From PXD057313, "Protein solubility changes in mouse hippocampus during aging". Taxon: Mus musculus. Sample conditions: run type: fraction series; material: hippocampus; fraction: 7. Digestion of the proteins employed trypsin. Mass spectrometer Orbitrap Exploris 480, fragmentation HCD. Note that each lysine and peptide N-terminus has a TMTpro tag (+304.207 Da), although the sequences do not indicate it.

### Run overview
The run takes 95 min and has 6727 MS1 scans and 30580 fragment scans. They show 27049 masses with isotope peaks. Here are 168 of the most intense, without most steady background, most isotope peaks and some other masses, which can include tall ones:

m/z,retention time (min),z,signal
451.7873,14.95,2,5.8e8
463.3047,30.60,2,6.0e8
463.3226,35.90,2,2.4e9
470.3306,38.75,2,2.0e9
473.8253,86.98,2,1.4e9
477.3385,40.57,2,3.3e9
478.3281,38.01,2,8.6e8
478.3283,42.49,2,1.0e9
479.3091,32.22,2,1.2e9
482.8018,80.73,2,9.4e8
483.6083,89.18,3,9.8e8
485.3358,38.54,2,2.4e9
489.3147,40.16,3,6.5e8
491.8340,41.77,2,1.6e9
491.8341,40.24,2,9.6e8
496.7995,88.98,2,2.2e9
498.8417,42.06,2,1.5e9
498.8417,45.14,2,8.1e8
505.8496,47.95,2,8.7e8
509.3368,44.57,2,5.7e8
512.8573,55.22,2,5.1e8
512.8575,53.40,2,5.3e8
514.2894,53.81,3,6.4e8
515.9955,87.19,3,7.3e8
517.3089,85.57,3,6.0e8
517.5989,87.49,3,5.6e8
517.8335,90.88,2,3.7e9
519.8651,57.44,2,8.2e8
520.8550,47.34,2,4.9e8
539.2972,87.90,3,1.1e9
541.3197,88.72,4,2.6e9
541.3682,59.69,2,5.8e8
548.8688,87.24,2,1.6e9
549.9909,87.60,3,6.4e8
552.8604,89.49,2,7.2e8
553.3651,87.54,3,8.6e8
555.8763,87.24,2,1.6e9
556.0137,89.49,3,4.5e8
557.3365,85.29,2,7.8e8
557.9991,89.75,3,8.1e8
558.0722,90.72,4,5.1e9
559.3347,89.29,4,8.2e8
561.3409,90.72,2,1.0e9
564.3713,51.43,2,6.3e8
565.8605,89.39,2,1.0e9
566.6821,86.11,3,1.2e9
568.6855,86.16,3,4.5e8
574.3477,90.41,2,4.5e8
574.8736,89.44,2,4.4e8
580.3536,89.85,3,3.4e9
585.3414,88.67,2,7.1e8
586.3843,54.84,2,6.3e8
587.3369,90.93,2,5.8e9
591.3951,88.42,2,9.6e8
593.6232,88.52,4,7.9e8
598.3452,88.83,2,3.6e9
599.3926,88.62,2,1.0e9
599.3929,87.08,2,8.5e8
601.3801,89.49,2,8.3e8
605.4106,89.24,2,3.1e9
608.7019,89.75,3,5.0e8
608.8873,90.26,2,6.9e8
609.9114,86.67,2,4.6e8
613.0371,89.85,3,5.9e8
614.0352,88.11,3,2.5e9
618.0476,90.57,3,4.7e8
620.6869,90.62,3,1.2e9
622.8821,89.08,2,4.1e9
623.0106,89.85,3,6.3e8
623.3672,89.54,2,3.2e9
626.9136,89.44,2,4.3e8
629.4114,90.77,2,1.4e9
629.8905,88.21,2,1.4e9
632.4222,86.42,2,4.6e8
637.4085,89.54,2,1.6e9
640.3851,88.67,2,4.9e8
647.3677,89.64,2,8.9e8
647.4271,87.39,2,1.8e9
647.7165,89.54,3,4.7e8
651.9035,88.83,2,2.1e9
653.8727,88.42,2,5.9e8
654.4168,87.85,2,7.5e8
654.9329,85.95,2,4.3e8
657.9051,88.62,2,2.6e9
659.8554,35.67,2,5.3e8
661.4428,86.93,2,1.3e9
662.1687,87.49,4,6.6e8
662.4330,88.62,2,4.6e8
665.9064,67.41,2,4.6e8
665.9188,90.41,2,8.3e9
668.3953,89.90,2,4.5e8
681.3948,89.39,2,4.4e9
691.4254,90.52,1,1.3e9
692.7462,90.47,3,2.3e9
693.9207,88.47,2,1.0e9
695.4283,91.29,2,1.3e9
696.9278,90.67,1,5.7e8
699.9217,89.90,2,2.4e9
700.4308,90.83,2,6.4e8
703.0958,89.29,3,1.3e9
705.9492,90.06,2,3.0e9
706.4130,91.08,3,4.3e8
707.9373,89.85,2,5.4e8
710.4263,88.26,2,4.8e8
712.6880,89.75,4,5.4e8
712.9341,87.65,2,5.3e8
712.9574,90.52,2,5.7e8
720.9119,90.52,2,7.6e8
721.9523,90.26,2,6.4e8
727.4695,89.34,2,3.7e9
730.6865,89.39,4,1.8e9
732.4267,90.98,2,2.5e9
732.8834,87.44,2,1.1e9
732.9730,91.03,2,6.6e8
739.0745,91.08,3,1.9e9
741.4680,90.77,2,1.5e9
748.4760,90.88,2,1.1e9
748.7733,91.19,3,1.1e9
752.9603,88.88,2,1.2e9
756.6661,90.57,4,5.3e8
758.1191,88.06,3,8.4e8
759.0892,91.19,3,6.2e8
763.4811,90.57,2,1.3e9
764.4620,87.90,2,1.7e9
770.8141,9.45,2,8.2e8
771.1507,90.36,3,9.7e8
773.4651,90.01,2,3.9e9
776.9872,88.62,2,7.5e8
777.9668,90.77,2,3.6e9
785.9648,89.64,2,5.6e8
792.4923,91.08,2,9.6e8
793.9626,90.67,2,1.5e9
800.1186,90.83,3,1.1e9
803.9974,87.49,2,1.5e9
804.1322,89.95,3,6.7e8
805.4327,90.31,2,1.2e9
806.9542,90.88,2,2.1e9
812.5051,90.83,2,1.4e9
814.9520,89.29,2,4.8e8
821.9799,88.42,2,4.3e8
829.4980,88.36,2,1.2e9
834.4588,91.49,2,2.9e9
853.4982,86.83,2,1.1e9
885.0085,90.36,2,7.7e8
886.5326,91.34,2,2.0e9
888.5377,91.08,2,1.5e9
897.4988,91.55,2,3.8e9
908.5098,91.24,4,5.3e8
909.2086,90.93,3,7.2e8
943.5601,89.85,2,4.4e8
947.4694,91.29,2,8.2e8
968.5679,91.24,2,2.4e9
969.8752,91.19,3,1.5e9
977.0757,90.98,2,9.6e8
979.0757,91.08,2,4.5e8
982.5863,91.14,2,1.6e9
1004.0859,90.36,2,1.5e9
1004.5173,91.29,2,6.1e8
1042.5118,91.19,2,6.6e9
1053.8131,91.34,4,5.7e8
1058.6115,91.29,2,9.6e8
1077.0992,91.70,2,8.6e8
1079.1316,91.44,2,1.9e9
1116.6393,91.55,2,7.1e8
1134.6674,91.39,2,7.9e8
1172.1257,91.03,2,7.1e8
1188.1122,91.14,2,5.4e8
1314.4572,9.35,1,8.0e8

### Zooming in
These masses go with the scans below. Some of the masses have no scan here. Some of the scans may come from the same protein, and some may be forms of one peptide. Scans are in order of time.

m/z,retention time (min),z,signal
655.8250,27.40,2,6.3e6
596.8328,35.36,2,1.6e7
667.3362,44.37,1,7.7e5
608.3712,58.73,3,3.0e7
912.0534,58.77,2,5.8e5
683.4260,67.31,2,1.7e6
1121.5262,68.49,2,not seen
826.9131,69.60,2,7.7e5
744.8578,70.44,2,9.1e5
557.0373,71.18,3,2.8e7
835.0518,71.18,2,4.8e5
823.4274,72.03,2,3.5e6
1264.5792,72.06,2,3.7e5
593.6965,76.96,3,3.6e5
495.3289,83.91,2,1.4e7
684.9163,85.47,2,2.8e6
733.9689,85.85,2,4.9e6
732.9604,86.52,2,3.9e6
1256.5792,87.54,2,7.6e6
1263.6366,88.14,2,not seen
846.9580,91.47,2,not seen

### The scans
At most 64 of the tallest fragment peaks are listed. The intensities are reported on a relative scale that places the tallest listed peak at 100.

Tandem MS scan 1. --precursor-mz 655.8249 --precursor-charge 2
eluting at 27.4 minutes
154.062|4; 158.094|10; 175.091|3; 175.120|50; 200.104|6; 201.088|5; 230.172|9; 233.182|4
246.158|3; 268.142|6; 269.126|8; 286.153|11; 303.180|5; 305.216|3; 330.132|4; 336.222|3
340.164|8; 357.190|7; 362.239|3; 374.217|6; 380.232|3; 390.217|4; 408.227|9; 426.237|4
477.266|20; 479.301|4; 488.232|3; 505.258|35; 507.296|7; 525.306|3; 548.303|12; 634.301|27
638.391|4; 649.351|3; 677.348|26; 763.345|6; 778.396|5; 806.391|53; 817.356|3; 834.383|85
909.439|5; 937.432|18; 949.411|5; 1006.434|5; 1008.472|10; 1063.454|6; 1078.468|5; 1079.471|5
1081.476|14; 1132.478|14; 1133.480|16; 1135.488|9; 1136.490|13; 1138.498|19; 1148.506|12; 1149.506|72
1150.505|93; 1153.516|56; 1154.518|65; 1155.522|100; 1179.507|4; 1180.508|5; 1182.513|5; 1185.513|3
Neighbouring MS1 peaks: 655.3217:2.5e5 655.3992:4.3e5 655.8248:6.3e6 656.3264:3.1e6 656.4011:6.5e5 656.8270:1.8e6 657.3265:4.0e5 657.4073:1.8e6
Fragment annotation:
175.12,y1
303.18,y2
374.22,y3
505.26,y4
634.30,y5
763.35,y6
834.38,y7
949.41,y8
362.24,b1
477.27,b2
548.30,b3
677.35,b4
806.39,b5
937.43,b6
1008.47,b7
158.09,y1-NH3
286.15,y2-NH3
357.19,y3-NH3
488.23,y4-NH3
817.36,y7-NH3
649.35,a4
778.40,a5
909.44,a6
330.13,internal AEE
305.22,cleaved tag
Assignment: GDAEEMAQR
Reliability: 99%
Alternative assignments: none

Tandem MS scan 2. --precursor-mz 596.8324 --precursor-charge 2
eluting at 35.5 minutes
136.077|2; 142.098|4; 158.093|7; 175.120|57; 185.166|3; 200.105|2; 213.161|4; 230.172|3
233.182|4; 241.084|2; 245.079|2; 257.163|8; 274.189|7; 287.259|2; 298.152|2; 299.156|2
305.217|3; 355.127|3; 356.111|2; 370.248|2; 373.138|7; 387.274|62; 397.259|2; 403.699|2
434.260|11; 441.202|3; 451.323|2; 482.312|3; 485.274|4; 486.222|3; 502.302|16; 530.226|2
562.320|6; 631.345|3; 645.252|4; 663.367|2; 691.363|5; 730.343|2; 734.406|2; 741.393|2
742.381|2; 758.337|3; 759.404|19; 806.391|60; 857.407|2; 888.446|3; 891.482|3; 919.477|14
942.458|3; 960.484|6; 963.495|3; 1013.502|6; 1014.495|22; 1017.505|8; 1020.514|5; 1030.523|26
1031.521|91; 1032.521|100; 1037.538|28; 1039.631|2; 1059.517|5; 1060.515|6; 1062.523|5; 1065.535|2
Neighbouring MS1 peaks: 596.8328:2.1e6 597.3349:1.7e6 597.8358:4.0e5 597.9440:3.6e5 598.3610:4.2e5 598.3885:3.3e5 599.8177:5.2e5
Fragment annotation:
175.12,y1
274.19,y2
387.27,y3
502.30,y4
631.35,y5
759.40,y6
434.26,b1
562.32,b2
691.36,b3
806.39,b4
919.48,b5
158.09,y1-NH3
257.16,y2-NH3
370.25,y3-NH3
485.27,y4-NH3
741.39,y6-H2O
742.38,y6-NH3
663.37,a3
891.48,a5
185.17,internal IV-CO
213.16,internal IV
245.08,internal ED
355.13,internal QED-H2O
373.14,internal QED
486.22,internal QEDI
305.22,cleaved tag
Assignment: EQEDIVR
Reliability: 99%
Alternative assignments: none

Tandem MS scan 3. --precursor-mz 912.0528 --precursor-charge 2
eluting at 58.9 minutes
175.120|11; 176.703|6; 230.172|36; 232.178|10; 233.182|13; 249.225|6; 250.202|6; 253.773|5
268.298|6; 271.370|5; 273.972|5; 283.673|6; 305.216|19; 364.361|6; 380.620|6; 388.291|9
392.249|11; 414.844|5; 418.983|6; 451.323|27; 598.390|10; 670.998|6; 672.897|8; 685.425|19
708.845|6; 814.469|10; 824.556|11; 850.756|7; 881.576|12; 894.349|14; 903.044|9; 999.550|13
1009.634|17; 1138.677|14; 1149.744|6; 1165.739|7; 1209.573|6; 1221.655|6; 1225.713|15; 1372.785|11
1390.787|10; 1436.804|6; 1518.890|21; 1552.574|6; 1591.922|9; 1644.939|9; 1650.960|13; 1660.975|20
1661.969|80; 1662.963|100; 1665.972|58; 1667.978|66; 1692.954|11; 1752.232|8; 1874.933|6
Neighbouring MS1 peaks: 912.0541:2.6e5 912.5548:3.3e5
Fragment annotation:
451.32,y1
598.39,y2
685.43,y3
814.47,y4
999.55,y6
392.25,b1
824.56,b2
881.58,b3
1009.63,b4
1138.68,b5
1225.71,b6
1372.79,b7
903.04,prec-H2O^2+
305.22,cleaved tag
Assignment: SKGQESFK
Reliability: 99%
Alternative assignments: none

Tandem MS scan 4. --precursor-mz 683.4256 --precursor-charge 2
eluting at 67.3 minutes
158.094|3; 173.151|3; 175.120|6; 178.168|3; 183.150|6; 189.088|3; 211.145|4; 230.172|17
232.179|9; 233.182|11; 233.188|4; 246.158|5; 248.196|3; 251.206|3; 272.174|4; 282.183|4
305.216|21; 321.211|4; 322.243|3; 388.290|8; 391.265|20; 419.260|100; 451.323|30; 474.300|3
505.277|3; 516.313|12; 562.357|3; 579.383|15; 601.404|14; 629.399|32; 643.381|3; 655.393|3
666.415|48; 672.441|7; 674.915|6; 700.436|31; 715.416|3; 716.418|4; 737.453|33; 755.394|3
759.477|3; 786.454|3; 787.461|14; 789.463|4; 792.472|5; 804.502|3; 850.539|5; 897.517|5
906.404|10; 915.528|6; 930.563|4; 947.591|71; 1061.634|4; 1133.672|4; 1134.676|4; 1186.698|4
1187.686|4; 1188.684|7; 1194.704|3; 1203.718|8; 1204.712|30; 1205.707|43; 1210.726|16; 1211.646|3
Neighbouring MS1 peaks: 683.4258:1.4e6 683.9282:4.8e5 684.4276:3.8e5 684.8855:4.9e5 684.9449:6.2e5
Fragment annotation:
451.32,y1
579.38,y2
666.42,y3
737.45,y4
850.54,y5
947.59,y6
474.30,y6^2+
419.26,b1
516.31,b2
629.40,b3
700.44,b4
787.46,b5
915.53,b6
562.36,y2-NH3
930.56,y6-NH3
897.52,b6-H2O
391.27,a1
601.40,a3
672.44,a4
759.48,a5
674.92,prec-NH3^2+
183.15,internal PL-CO
211.15,internal PL
282.18,internal PLA
305.22,cleaved tag
Assignment: NPLASQK
Reliability: 99%
Alternative assignments: none

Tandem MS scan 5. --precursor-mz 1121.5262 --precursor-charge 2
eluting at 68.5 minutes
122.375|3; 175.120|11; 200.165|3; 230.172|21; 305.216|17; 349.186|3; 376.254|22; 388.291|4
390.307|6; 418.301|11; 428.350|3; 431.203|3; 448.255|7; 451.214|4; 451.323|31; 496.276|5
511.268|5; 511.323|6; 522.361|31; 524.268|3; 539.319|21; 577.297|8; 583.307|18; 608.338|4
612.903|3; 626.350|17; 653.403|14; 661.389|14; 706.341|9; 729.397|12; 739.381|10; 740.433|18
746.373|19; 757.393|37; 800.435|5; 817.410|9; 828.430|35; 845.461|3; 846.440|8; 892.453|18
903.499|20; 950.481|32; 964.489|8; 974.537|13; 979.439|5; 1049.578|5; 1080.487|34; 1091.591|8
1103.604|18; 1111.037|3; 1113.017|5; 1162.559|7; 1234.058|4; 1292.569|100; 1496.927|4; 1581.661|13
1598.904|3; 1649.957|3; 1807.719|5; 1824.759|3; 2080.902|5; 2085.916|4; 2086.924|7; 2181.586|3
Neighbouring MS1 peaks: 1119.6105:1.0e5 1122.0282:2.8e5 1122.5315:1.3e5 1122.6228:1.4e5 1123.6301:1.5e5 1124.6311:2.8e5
Fragment annotation:
175.12,y1
349.19,y3
448.26,y4
577.30,y5
706.34,y6
979.44,y9
1080.49,y10
1292.57,y12
1581.66,y15
1824.76,y17
418.30,b1
661.39,b3
950.48,b6
1162.56,b8
1807.72,y17-NH3
390.31,a1
1113.02,prec-NH3^2+
305.22,cleaved tag
Assignment: LQDSSDPDTGSEEEVSSR
Reliability: 99%
Alternative assignments: none

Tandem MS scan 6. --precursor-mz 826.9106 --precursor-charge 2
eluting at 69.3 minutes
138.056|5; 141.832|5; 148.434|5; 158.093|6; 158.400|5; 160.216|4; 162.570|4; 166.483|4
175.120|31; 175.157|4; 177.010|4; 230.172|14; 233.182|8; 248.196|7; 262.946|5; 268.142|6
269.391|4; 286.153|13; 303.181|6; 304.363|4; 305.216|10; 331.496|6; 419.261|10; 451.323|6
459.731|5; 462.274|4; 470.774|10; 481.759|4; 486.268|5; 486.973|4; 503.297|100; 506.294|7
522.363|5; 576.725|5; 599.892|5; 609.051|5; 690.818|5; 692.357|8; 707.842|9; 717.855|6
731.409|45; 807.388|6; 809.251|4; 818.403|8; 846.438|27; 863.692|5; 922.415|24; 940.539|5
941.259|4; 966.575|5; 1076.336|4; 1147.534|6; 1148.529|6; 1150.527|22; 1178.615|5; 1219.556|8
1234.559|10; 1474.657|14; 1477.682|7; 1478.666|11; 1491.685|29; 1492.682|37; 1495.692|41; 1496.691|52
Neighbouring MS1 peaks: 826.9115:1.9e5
Fragment annotation:
175.12,y1
303.18,y2
503.30,y4
731.41,y6
846.44,y7
1147.53,y10
1234.56,y11
419.26,b1
506.29,b2
692.36,b4
807.39,b5
922.42,b6
1150.53,b8
158.09,y1-NH3
286.15,y2-NH3
486.27,y4-NH3
1219.56,b9-H2O
818.40,prec-NH3^2+
305.22,cleaved tag
1148.53,y10 iso1
Assignment: NSGEDDLDSLQR
Reliability: 99%
Alternative assignments: none

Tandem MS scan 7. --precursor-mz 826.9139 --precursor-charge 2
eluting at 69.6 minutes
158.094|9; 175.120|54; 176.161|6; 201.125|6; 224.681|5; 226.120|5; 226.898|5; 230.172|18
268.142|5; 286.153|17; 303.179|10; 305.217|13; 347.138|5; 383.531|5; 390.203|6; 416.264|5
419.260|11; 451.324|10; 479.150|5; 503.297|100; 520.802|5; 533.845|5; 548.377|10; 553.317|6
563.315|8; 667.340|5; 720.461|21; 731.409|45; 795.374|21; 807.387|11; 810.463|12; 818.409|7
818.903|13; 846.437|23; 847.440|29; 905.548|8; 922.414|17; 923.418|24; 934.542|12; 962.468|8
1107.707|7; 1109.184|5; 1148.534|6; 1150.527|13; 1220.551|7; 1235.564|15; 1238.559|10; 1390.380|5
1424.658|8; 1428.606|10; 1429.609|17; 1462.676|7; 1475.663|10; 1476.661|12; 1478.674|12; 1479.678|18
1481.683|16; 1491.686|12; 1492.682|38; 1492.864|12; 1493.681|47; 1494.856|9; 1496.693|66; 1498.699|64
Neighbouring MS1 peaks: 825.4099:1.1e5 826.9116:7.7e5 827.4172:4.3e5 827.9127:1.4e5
The same precursor as scan 6 and at about the same time. Shared peaks include that scan's b5, b6, b8, y1, y2, y4, y6 and y7.
Fragment annotation:
175.12,y1
303.18,y2
416.26,y3
503.30,y4
731.41,y6
846.44,y7
419.26,b1
563.32,b3
807.39,b5
922.41,b6
1150.53,b8
158.09,y1-NH3
286.15,y2-NH3
305.22,cleaved tag
Assignment: NSGEDDLDSLQR
Reliability: 99%
Alternative assignments: none

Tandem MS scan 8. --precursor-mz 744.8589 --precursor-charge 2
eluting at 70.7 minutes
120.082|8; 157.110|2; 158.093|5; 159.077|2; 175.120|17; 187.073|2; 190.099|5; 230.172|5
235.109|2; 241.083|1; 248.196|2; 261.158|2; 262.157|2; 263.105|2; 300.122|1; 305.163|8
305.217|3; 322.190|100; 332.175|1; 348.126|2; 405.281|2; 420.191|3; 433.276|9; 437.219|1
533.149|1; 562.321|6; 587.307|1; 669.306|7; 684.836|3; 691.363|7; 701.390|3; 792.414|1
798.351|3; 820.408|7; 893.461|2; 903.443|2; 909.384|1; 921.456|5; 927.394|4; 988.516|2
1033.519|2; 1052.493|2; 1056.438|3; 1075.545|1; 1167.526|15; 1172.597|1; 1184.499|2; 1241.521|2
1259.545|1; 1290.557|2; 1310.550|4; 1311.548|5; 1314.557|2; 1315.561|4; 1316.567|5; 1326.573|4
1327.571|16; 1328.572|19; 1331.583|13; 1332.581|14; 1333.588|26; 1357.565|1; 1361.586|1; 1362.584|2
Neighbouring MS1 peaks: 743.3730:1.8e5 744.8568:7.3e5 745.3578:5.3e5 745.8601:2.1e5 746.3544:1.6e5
Fragment annotation:
175.12,y1
322.19,y2
437.22,y3
669.31,y5
798.35,y6
927.39,y7
1056.44,y8
433.28,b1
562.32,b2
691.36,b3
820.41,b4
921.46,b5
1052.49,b6
1167.53,b7
157.11,y1-H2O
158.09,y1-NH3
305.16,y2-NH3
420.19,y3-NH3
909.38,y7-H2O
903.44,b5-H2O
405.28,a1
792.41,a4
893.46,a5
235.11,internal DF-CO
263.11,internal DF
348.13,internal TMD
120.08,imm(F)
305.22,cleaved tag
Assignment: QEEETMDFR
Reliability: 99%
Alternative assignments: none

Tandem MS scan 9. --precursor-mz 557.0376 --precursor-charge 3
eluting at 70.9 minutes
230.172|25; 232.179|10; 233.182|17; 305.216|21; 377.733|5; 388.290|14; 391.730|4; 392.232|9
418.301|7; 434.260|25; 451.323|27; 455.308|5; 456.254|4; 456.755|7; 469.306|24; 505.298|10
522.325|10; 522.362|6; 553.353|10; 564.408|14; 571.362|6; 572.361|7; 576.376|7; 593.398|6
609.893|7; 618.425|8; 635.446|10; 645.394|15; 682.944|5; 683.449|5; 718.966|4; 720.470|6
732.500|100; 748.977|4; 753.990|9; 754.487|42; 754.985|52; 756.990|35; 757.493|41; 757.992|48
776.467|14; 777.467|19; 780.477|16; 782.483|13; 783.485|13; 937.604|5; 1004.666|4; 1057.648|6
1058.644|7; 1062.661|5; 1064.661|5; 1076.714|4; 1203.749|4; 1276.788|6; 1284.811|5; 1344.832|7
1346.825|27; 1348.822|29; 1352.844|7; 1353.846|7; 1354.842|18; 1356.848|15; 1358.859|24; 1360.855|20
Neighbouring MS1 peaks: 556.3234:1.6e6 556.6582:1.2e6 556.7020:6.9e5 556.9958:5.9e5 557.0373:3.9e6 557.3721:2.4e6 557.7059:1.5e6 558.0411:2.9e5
Fragment annotation:
451.32,y1
564.41,y2
635.45,y3
732.50,y4
618.43,y6^2+
434.26,b1
505.30,b2
937.60,b3
469.31,b3^2+
553.35,b5^2+
609.89,b6^2+
305.22,cleaved tag
Assignment: EAKPALK
Reliability: 99%
Alternative assignments: none

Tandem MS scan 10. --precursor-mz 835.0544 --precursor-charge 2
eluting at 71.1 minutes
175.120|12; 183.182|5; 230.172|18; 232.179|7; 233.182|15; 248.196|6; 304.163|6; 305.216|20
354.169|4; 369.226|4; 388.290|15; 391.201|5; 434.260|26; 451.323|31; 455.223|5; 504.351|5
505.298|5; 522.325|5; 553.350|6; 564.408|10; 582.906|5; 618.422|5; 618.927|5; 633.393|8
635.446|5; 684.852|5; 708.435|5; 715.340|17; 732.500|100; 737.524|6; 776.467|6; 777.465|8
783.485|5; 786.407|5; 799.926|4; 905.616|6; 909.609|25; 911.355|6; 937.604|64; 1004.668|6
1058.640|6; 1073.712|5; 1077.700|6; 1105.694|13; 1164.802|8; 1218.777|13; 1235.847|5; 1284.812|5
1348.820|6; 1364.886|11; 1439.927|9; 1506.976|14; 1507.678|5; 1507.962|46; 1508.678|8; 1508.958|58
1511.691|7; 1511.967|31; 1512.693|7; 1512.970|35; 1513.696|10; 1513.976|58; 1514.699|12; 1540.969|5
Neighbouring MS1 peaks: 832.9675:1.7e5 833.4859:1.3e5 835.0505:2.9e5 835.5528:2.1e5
The same neutral mass as scan 9, at another charge and at about the same time. Shared peaks include scan 9's b2, b3, b5^2+, y1, y2, y3, y4 and y6^2+.
Fragment annotation:
451.32,y1
564.41,y2
635.45,y3
732.50,y4
1164.80,y5
582.91,y5^2+
1235.85,y6
618.42,y6^2+
434.26,b1
505.30,b2
937.60,b3
1105.69,b5
553.35,b5^2+
1218.78,b6
909.61,a3
1077.70,a5
305.22,cleaved tag
618.93,y6^2+ iso1
Assignment: EAKPALK
Reliability: 99%
Alternative assignments: none

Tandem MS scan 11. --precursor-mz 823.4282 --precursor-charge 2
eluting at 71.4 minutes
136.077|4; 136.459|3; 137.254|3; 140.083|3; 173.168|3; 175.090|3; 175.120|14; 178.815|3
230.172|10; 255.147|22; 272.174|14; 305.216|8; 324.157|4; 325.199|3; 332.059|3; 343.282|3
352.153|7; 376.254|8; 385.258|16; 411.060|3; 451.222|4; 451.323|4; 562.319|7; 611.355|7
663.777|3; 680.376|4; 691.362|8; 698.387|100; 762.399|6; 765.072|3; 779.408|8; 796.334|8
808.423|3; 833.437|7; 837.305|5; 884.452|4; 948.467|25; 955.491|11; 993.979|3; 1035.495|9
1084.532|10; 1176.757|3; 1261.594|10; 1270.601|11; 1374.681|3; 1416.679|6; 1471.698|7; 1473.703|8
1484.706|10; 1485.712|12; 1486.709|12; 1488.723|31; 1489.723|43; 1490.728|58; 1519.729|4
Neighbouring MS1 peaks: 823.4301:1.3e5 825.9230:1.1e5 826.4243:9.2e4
Fragment annotation:
175.12,y1
272.17,y2
385.26,y3
611.36,y5
698.39,y6
884.45,y8
955.49,y9
1084.53,y10
1270.60,y12
376.25,b1
562.32,b3
691.36,b4
762.40,b5
833.44,b6
948.47,b7
1035.50,b8
1261.59,b10
1374.68,b11
255.15,y2-NH3
680.38,y6-H2O
305.22,cleaved tag
Assignment: AGEEAADSPELPR
Reliability: 99%
Alternative assignments: none

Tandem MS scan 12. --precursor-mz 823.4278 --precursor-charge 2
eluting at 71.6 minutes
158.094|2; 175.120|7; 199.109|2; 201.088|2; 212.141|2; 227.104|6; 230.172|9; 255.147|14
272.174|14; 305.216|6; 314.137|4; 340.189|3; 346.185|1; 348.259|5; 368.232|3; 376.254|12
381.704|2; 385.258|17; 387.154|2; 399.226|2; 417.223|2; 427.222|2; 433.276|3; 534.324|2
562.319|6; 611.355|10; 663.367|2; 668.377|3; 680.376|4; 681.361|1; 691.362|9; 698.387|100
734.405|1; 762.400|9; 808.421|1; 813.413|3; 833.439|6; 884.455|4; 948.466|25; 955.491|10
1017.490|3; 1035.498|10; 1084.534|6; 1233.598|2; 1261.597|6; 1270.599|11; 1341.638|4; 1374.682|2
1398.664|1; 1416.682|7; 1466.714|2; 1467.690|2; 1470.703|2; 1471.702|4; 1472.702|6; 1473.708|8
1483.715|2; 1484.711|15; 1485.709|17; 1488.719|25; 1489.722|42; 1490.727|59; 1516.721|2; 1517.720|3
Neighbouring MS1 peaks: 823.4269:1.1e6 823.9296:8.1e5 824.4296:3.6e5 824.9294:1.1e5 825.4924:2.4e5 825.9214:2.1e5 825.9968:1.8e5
The same precursor as scan 11 and at about the same time. The peaks in common include that scan's y2, y3, y5, y6, y8, y9, y10 and y12.
Fragment annotation:
175.12,y1
272.17,y2
385.26,y3
611.36,y5
698.39,y6
813.41,y7
884.46,y8
955.49,y9
1084.53,y10
1270.60,y12
376.25,b1
433.28,b2
562.32,b3
691.36,b4
762.40,b5
833.44,b6
948.47,b7
1035.50,b8
1261.60,b10
1374.68,b11
158.09,y1-NH3
255.15,y2-NH3
368.23,y3-NH3
680.38,y6-H2O
681.36,y6-NH3
1017.49,b8-H2O
348.26,a1
534.32,a3
663.37,a4
734.41,a5
1233.60,a10
199.11,internal PE-CO
201.09,internal EA
227.10,internal PE
314.14,internal SPE
340.19,internal PEL
387.15,internal GEEA
427.22,internal SPEL
305.22,cleaved tag
Assignment: AGEEAADSPELPR
Reliability: 99%
Alternative assignments: none

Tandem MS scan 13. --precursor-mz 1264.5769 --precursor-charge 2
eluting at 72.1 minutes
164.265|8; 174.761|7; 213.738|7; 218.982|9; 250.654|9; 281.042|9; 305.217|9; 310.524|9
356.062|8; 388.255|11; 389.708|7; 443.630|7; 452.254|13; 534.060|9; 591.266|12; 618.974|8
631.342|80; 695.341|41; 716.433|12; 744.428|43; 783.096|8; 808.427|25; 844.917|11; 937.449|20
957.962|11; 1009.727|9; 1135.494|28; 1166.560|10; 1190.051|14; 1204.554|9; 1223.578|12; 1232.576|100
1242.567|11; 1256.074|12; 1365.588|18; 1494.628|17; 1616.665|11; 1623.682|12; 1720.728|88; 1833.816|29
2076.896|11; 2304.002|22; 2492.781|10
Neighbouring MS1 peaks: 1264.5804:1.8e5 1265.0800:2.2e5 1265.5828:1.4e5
Fragment annotation:
591.27,y6
1135.49,y11
1365.59,y13
1494.63,y14
1623.68,y15
1720.73,y16
1833.82,y17
2076.90,y19
452.25,b1
695.34,b3
808.43,b4
631.34,b3-CH4SO
744.43,b4-CH4SO
1232.58,prec-CH4SO^2+
1256.07,prec-NH3^2+
305.22,cleaved tag
Assignment: M(+15.99)QDIPEETESRDGEPTASES
Reliability: 90%
Alternative assignments: none

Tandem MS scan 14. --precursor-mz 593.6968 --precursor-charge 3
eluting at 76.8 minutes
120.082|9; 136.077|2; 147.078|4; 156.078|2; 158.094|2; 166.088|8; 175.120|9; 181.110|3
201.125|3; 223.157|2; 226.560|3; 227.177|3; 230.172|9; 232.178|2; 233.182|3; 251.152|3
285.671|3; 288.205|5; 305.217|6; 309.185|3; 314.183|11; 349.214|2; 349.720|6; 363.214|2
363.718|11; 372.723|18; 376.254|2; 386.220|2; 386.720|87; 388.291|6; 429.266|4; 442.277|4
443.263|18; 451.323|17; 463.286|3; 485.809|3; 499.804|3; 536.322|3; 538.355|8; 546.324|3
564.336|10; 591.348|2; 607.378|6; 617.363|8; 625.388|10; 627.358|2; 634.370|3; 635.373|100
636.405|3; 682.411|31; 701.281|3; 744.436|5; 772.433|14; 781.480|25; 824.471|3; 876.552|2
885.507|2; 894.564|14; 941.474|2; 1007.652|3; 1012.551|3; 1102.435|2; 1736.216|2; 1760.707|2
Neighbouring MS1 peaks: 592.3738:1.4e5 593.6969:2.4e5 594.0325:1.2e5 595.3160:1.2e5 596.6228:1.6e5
Fragment annotation:
451.32,y1
538.36,y2
625.39,y3
682.41,y4
781.48,y5
894.56,y6
1007.65,y7
463.29,b2
564.34,b3
635.37,b4
772.43,b5
386.72,b5^2+
443.26,b6^2+
499.80,b7^2+
607.38,y3-H2O
876.55,y6-H2O
546.32,b3-H2O
617.36,b4-H2O
744.44,a5
223.16,internal HI-CO
227.18,internal II
251.15,internal HI
305.22,cleaved tag
Assignment: SATAHIIVGSSK
Reliability: 99%
Alternative assignments: none

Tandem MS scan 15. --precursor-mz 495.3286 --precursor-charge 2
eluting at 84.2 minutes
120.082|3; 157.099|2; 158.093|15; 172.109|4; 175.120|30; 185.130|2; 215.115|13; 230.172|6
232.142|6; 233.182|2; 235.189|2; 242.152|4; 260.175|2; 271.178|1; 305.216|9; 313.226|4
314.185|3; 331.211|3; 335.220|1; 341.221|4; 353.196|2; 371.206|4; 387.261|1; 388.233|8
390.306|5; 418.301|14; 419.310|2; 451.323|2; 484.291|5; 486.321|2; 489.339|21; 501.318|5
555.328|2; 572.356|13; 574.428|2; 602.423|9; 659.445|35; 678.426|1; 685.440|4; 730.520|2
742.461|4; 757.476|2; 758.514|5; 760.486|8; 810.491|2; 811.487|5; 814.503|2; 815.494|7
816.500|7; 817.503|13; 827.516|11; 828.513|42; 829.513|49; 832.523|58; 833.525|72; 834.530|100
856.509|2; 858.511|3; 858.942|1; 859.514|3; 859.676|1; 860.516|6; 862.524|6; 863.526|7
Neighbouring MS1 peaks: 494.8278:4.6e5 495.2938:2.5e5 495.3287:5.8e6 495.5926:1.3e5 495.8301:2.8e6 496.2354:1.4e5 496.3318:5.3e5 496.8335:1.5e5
Fragment annotation:
175.12,y1
232.14,y2
331.21,y3
388.23,y4
501.32,y5
572.36,y6
418.30,b1
489.34,b2
602.42,b3
659.45,b4
758.51,b5
158.09,y1-NH3
215.12,y2-NH3
314.19,y3-NH3
371.21,y4-NH3
484.29,y5-NH3
555.33,y6-NH3
390.31,a1
574.43,a3
730.52,a5
486.32,prec-H2O^2+
242.15,internal ALG
341.22,internal ALGV
305.22,cleaved tag
Assignment: LALGVGR
Reliability: 99%
Alternative assignments: none

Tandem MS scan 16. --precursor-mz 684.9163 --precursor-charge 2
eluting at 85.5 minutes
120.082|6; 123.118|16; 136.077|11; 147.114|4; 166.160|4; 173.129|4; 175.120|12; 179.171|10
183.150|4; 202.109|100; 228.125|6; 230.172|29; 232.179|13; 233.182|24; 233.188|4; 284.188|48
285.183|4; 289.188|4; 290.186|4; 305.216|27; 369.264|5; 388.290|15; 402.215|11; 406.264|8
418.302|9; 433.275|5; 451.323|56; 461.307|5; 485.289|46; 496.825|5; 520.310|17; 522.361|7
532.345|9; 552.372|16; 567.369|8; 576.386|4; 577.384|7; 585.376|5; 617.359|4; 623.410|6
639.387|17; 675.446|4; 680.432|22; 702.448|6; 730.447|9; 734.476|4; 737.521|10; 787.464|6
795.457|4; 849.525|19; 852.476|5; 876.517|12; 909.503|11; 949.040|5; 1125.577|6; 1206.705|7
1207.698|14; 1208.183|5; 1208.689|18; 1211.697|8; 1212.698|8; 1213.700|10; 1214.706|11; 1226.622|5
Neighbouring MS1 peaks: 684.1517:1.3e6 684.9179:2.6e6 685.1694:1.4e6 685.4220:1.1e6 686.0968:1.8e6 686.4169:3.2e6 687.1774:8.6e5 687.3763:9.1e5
Fragment annotation:
451.32,y1
639.39,y3
849.53,y5
406.26,b1
520.31,b2
617.36,b3
730.45,b4
787.46,b5
702.45,a4
305.22,cleaved tag
Assignment: TNPIGMK
Reliability: 99%
Alternative assignments: none

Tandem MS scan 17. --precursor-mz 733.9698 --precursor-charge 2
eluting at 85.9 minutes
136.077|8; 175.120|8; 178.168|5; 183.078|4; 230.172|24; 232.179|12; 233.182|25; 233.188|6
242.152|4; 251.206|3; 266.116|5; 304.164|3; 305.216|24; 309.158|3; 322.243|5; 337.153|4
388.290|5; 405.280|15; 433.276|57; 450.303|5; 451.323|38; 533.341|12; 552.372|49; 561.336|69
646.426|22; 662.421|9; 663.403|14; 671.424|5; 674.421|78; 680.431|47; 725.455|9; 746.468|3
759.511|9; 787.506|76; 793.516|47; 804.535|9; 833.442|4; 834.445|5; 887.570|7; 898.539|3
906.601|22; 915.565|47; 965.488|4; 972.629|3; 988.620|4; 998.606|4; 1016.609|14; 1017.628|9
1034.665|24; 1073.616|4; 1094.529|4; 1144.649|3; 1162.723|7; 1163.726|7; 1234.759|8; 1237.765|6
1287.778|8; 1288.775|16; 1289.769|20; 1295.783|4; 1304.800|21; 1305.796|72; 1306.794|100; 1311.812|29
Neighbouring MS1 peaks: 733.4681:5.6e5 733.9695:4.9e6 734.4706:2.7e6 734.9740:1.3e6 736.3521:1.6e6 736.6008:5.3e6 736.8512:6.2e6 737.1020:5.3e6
Fragment annotation:
451.32,y1
552.37,y2
680.43,y3
793.52,y4
906.60,y5
1034.67,y6
433.28,b1
561.34,b2
674.42,b3
787.51,b4
915.57,b5
1016.61,b6
662.42,y3-H2O
663.40,y3-NH3
1017.63,y6-NH3
898.54,b5-NH3
998.61,b6-H2O
405.28,a1
533.34,a2
646.43,a3
759.51,a4
887.57,a5
988.62,a6
725.46,prec-NH3^2+
242.15,internal QL
305.22,cleaved tag
Assignment: QQLLQTK
Reliability: 99%
Alternative assignments: none

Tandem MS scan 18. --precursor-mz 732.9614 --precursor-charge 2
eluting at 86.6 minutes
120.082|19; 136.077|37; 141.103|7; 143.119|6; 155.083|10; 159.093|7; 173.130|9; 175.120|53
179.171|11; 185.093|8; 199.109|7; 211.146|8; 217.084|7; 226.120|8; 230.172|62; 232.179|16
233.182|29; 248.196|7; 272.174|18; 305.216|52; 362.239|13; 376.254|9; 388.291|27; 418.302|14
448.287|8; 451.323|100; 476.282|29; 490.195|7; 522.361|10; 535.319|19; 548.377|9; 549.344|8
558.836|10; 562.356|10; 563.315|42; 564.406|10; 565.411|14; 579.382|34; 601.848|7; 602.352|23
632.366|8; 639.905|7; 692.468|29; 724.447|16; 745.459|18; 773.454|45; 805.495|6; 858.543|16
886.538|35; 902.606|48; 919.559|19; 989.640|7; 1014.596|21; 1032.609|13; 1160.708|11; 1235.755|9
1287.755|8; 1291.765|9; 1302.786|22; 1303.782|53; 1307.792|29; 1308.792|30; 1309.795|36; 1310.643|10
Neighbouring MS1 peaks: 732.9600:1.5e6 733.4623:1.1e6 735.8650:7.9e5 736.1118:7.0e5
Fragment annotation:
451.32,y1
579.38,y2
692.47,y3
902.61,y5
989.64,y6
362.24,b1
476.28,b2
563.32,b3
773.45,b5
886.54,b6
1014.60,b7
562.36,y2-NH3
448.29,a2
535.32,a3
745.46,a5
858.54,a6
724.45,prec-NH3^2+
305.22,cleaved tag
Assignment: GNSPLLQK
Reliability: 99%
Alternative assignments: none

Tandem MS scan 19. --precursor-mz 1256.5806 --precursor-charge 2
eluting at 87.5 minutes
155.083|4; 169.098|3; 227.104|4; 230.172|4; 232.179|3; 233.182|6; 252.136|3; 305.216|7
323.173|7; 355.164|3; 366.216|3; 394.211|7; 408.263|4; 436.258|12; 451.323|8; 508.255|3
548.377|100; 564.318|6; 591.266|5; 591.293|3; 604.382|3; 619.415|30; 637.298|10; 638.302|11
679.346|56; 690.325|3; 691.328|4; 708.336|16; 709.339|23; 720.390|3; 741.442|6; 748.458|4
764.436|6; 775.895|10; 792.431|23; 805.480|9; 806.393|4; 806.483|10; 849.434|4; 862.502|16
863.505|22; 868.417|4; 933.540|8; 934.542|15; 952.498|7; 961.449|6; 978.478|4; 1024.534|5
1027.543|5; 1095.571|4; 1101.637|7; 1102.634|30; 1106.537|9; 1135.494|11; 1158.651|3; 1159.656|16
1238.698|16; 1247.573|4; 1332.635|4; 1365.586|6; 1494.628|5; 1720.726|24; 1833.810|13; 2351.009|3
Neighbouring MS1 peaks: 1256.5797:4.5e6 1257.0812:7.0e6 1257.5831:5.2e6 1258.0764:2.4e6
Against scan 13, this peptide measures about 15.99 Da lighter. Shared peaks include that scan's y6, y11, y13, y14, y16 and y17. Shifted by that mass: that scan's b1 to 436.26, b3 to 679.35, b4 to 792.43.
Fragment annotation:
591.27,y6
1135.49,y11
1365.59,y13
1494.63,y14
1720.73,y16
1833.81,y17
436.26,b1
564.32,b2
679.35,b3
792.43,b4
868.42,b12^2+
961.45,b14^2+
408.26,a1
764.44,a4
1247.57,prec-H2O^2+
305.22,cleaved tag
Assignment: MQDIPEETESRDGEPTASES
Reliability: 90%
Alternative assignments: none

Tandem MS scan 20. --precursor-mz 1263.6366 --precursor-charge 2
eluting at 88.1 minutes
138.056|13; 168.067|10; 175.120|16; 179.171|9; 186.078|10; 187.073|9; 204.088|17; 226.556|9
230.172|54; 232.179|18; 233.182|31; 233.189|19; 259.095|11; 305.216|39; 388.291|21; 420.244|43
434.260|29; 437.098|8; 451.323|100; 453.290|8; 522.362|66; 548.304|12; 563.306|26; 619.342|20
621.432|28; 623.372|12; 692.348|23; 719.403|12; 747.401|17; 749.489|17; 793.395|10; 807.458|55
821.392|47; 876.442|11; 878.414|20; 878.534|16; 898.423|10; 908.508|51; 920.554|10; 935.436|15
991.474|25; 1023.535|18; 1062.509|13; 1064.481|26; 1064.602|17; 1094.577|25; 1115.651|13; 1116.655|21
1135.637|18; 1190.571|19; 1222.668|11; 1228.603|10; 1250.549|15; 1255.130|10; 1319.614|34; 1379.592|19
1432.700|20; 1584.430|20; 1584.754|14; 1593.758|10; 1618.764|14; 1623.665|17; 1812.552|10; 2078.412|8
Fragment annotation:
451.32,y1
623.37,y3
807.46,y5
908.51,y6
1023.54,y7
1094.58,y8
420.24,b1
548.30,b2
619.34,b3
747.40,b4
876.44,b5
991.47,b6
1062.51,b7
1190.57,b8
1319.61,b9
1432.70,b10
1618.76,b12
719.40,a4
1255.13,prec-NH3^2+
305.22,cleaved tag
Assignment: DQAQEDAQEIADTPSGDK
Reliability: 99%
Alternative assignments: none

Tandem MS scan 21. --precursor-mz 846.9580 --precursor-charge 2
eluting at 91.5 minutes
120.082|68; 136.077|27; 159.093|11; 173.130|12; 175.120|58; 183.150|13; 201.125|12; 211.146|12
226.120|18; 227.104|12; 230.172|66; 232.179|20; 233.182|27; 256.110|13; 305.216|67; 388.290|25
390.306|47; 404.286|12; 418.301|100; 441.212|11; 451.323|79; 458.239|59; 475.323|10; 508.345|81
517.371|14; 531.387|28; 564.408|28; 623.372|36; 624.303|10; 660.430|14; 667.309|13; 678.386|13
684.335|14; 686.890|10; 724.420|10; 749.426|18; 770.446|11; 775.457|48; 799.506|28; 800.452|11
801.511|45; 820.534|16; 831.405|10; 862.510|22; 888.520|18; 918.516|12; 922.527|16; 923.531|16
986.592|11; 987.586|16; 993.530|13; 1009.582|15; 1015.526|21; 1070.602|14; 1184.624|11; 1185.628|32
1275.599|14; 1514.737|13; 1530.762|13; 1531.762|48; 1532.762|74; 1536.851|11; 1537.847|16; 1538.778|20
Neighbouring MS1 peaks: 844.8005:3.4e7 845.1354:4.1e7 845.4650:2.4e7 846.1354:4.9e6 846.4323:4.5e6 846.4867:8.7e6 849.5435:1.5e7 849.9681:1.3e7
Fragment annotation:
175.12,y1
458.24,y4
684.34,y6
831.41,y7
1015.53,y9
418.30,b1
678.39,b3
749.43,b4
862.51,b5
1009.58,b6
441.21,y4-NH3
667.31,y6-NH3
390.31,a1
120.08,imm(F)
305.22,cleaved tag
Assignment: LMEALFPEGPER
Reliability: 99%
Alternative assignments: none

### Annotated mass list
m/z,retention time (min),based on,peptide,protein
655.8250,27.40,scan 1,GDAEEMAQR,Epb41l2
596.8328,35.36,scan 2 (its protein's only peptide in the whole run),EQEDIVR,Itsn2 (rests on one peptide)
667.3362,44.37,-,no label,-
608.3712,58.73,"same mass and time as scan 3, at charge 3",SKGQESFK,Npm1
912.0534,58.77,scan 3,SKGQESFK,Npm1
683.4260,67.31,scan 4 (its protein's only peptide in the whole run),NPLASQK,Grip1 (rests on one peptide)
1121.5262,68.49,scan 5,LQDSSDPDTGSEEEVSSR,Arhgef2
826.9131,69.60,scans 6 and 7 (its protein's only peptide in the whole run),NSGEDDLDSLQR,Arhgap25 (rests on one peptide)
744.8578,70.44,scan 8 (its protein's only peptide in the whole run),QEEETMDFR,Akt1 (rests on one peptide)
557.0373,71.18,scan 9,EAKPALK,Epb41l2
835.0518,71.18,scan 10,EAKPALK,Epb41l2
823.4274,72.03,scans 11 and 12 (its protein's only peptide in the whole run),AGEEAADSPELPR,Fdx2 (rests on one peptide)
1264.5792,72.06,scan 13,M(+15.99)QDIPEETESRDGEPTASES,Arhgef2
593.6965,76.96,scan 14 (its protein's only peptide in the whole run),SATAHIIVGSSK,Mtmr7 (rests on one peptide)
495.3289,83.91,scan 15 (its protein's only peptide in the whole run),LALGVGR,Kirrel3 (or a close relative) (rests on one peptide)
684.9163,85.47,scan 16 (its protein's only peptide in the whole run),TNPIGMK,Usp32 (rests on one peptide)
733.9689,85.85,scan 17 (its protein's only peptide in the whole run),QQLLQTK,Dmd (rests on one peptide)
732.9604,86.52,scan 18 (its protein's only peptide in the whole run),GNSPLLQK,Ascc2 (rests on one peptide)
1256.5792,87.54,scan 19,MQDIPEETESRDGEPTASES,Arhgef2
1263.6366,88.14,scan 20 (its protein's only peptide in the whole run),DQAQEDAQEIADTPSGDK,Anxa6 (rests on one peptide)
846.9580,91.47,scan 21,LMEALFPEGPER,Arhgef2

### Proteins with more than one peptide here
- Scans 1, 9 and 10: 2 peptides of Band 4.1-like protein 2 (Epb41l2, O70318). These scans cover residues 126-134 and 145-151 of its 988 residues.
- Scans 5, 13, 19 and 21: 3 peptides of Rho guanine nucleotide exchange factor 2 (Arhgef2, Q60875). These scans cover residues 761-772, 936-953 and 966-985 of its 985 residues.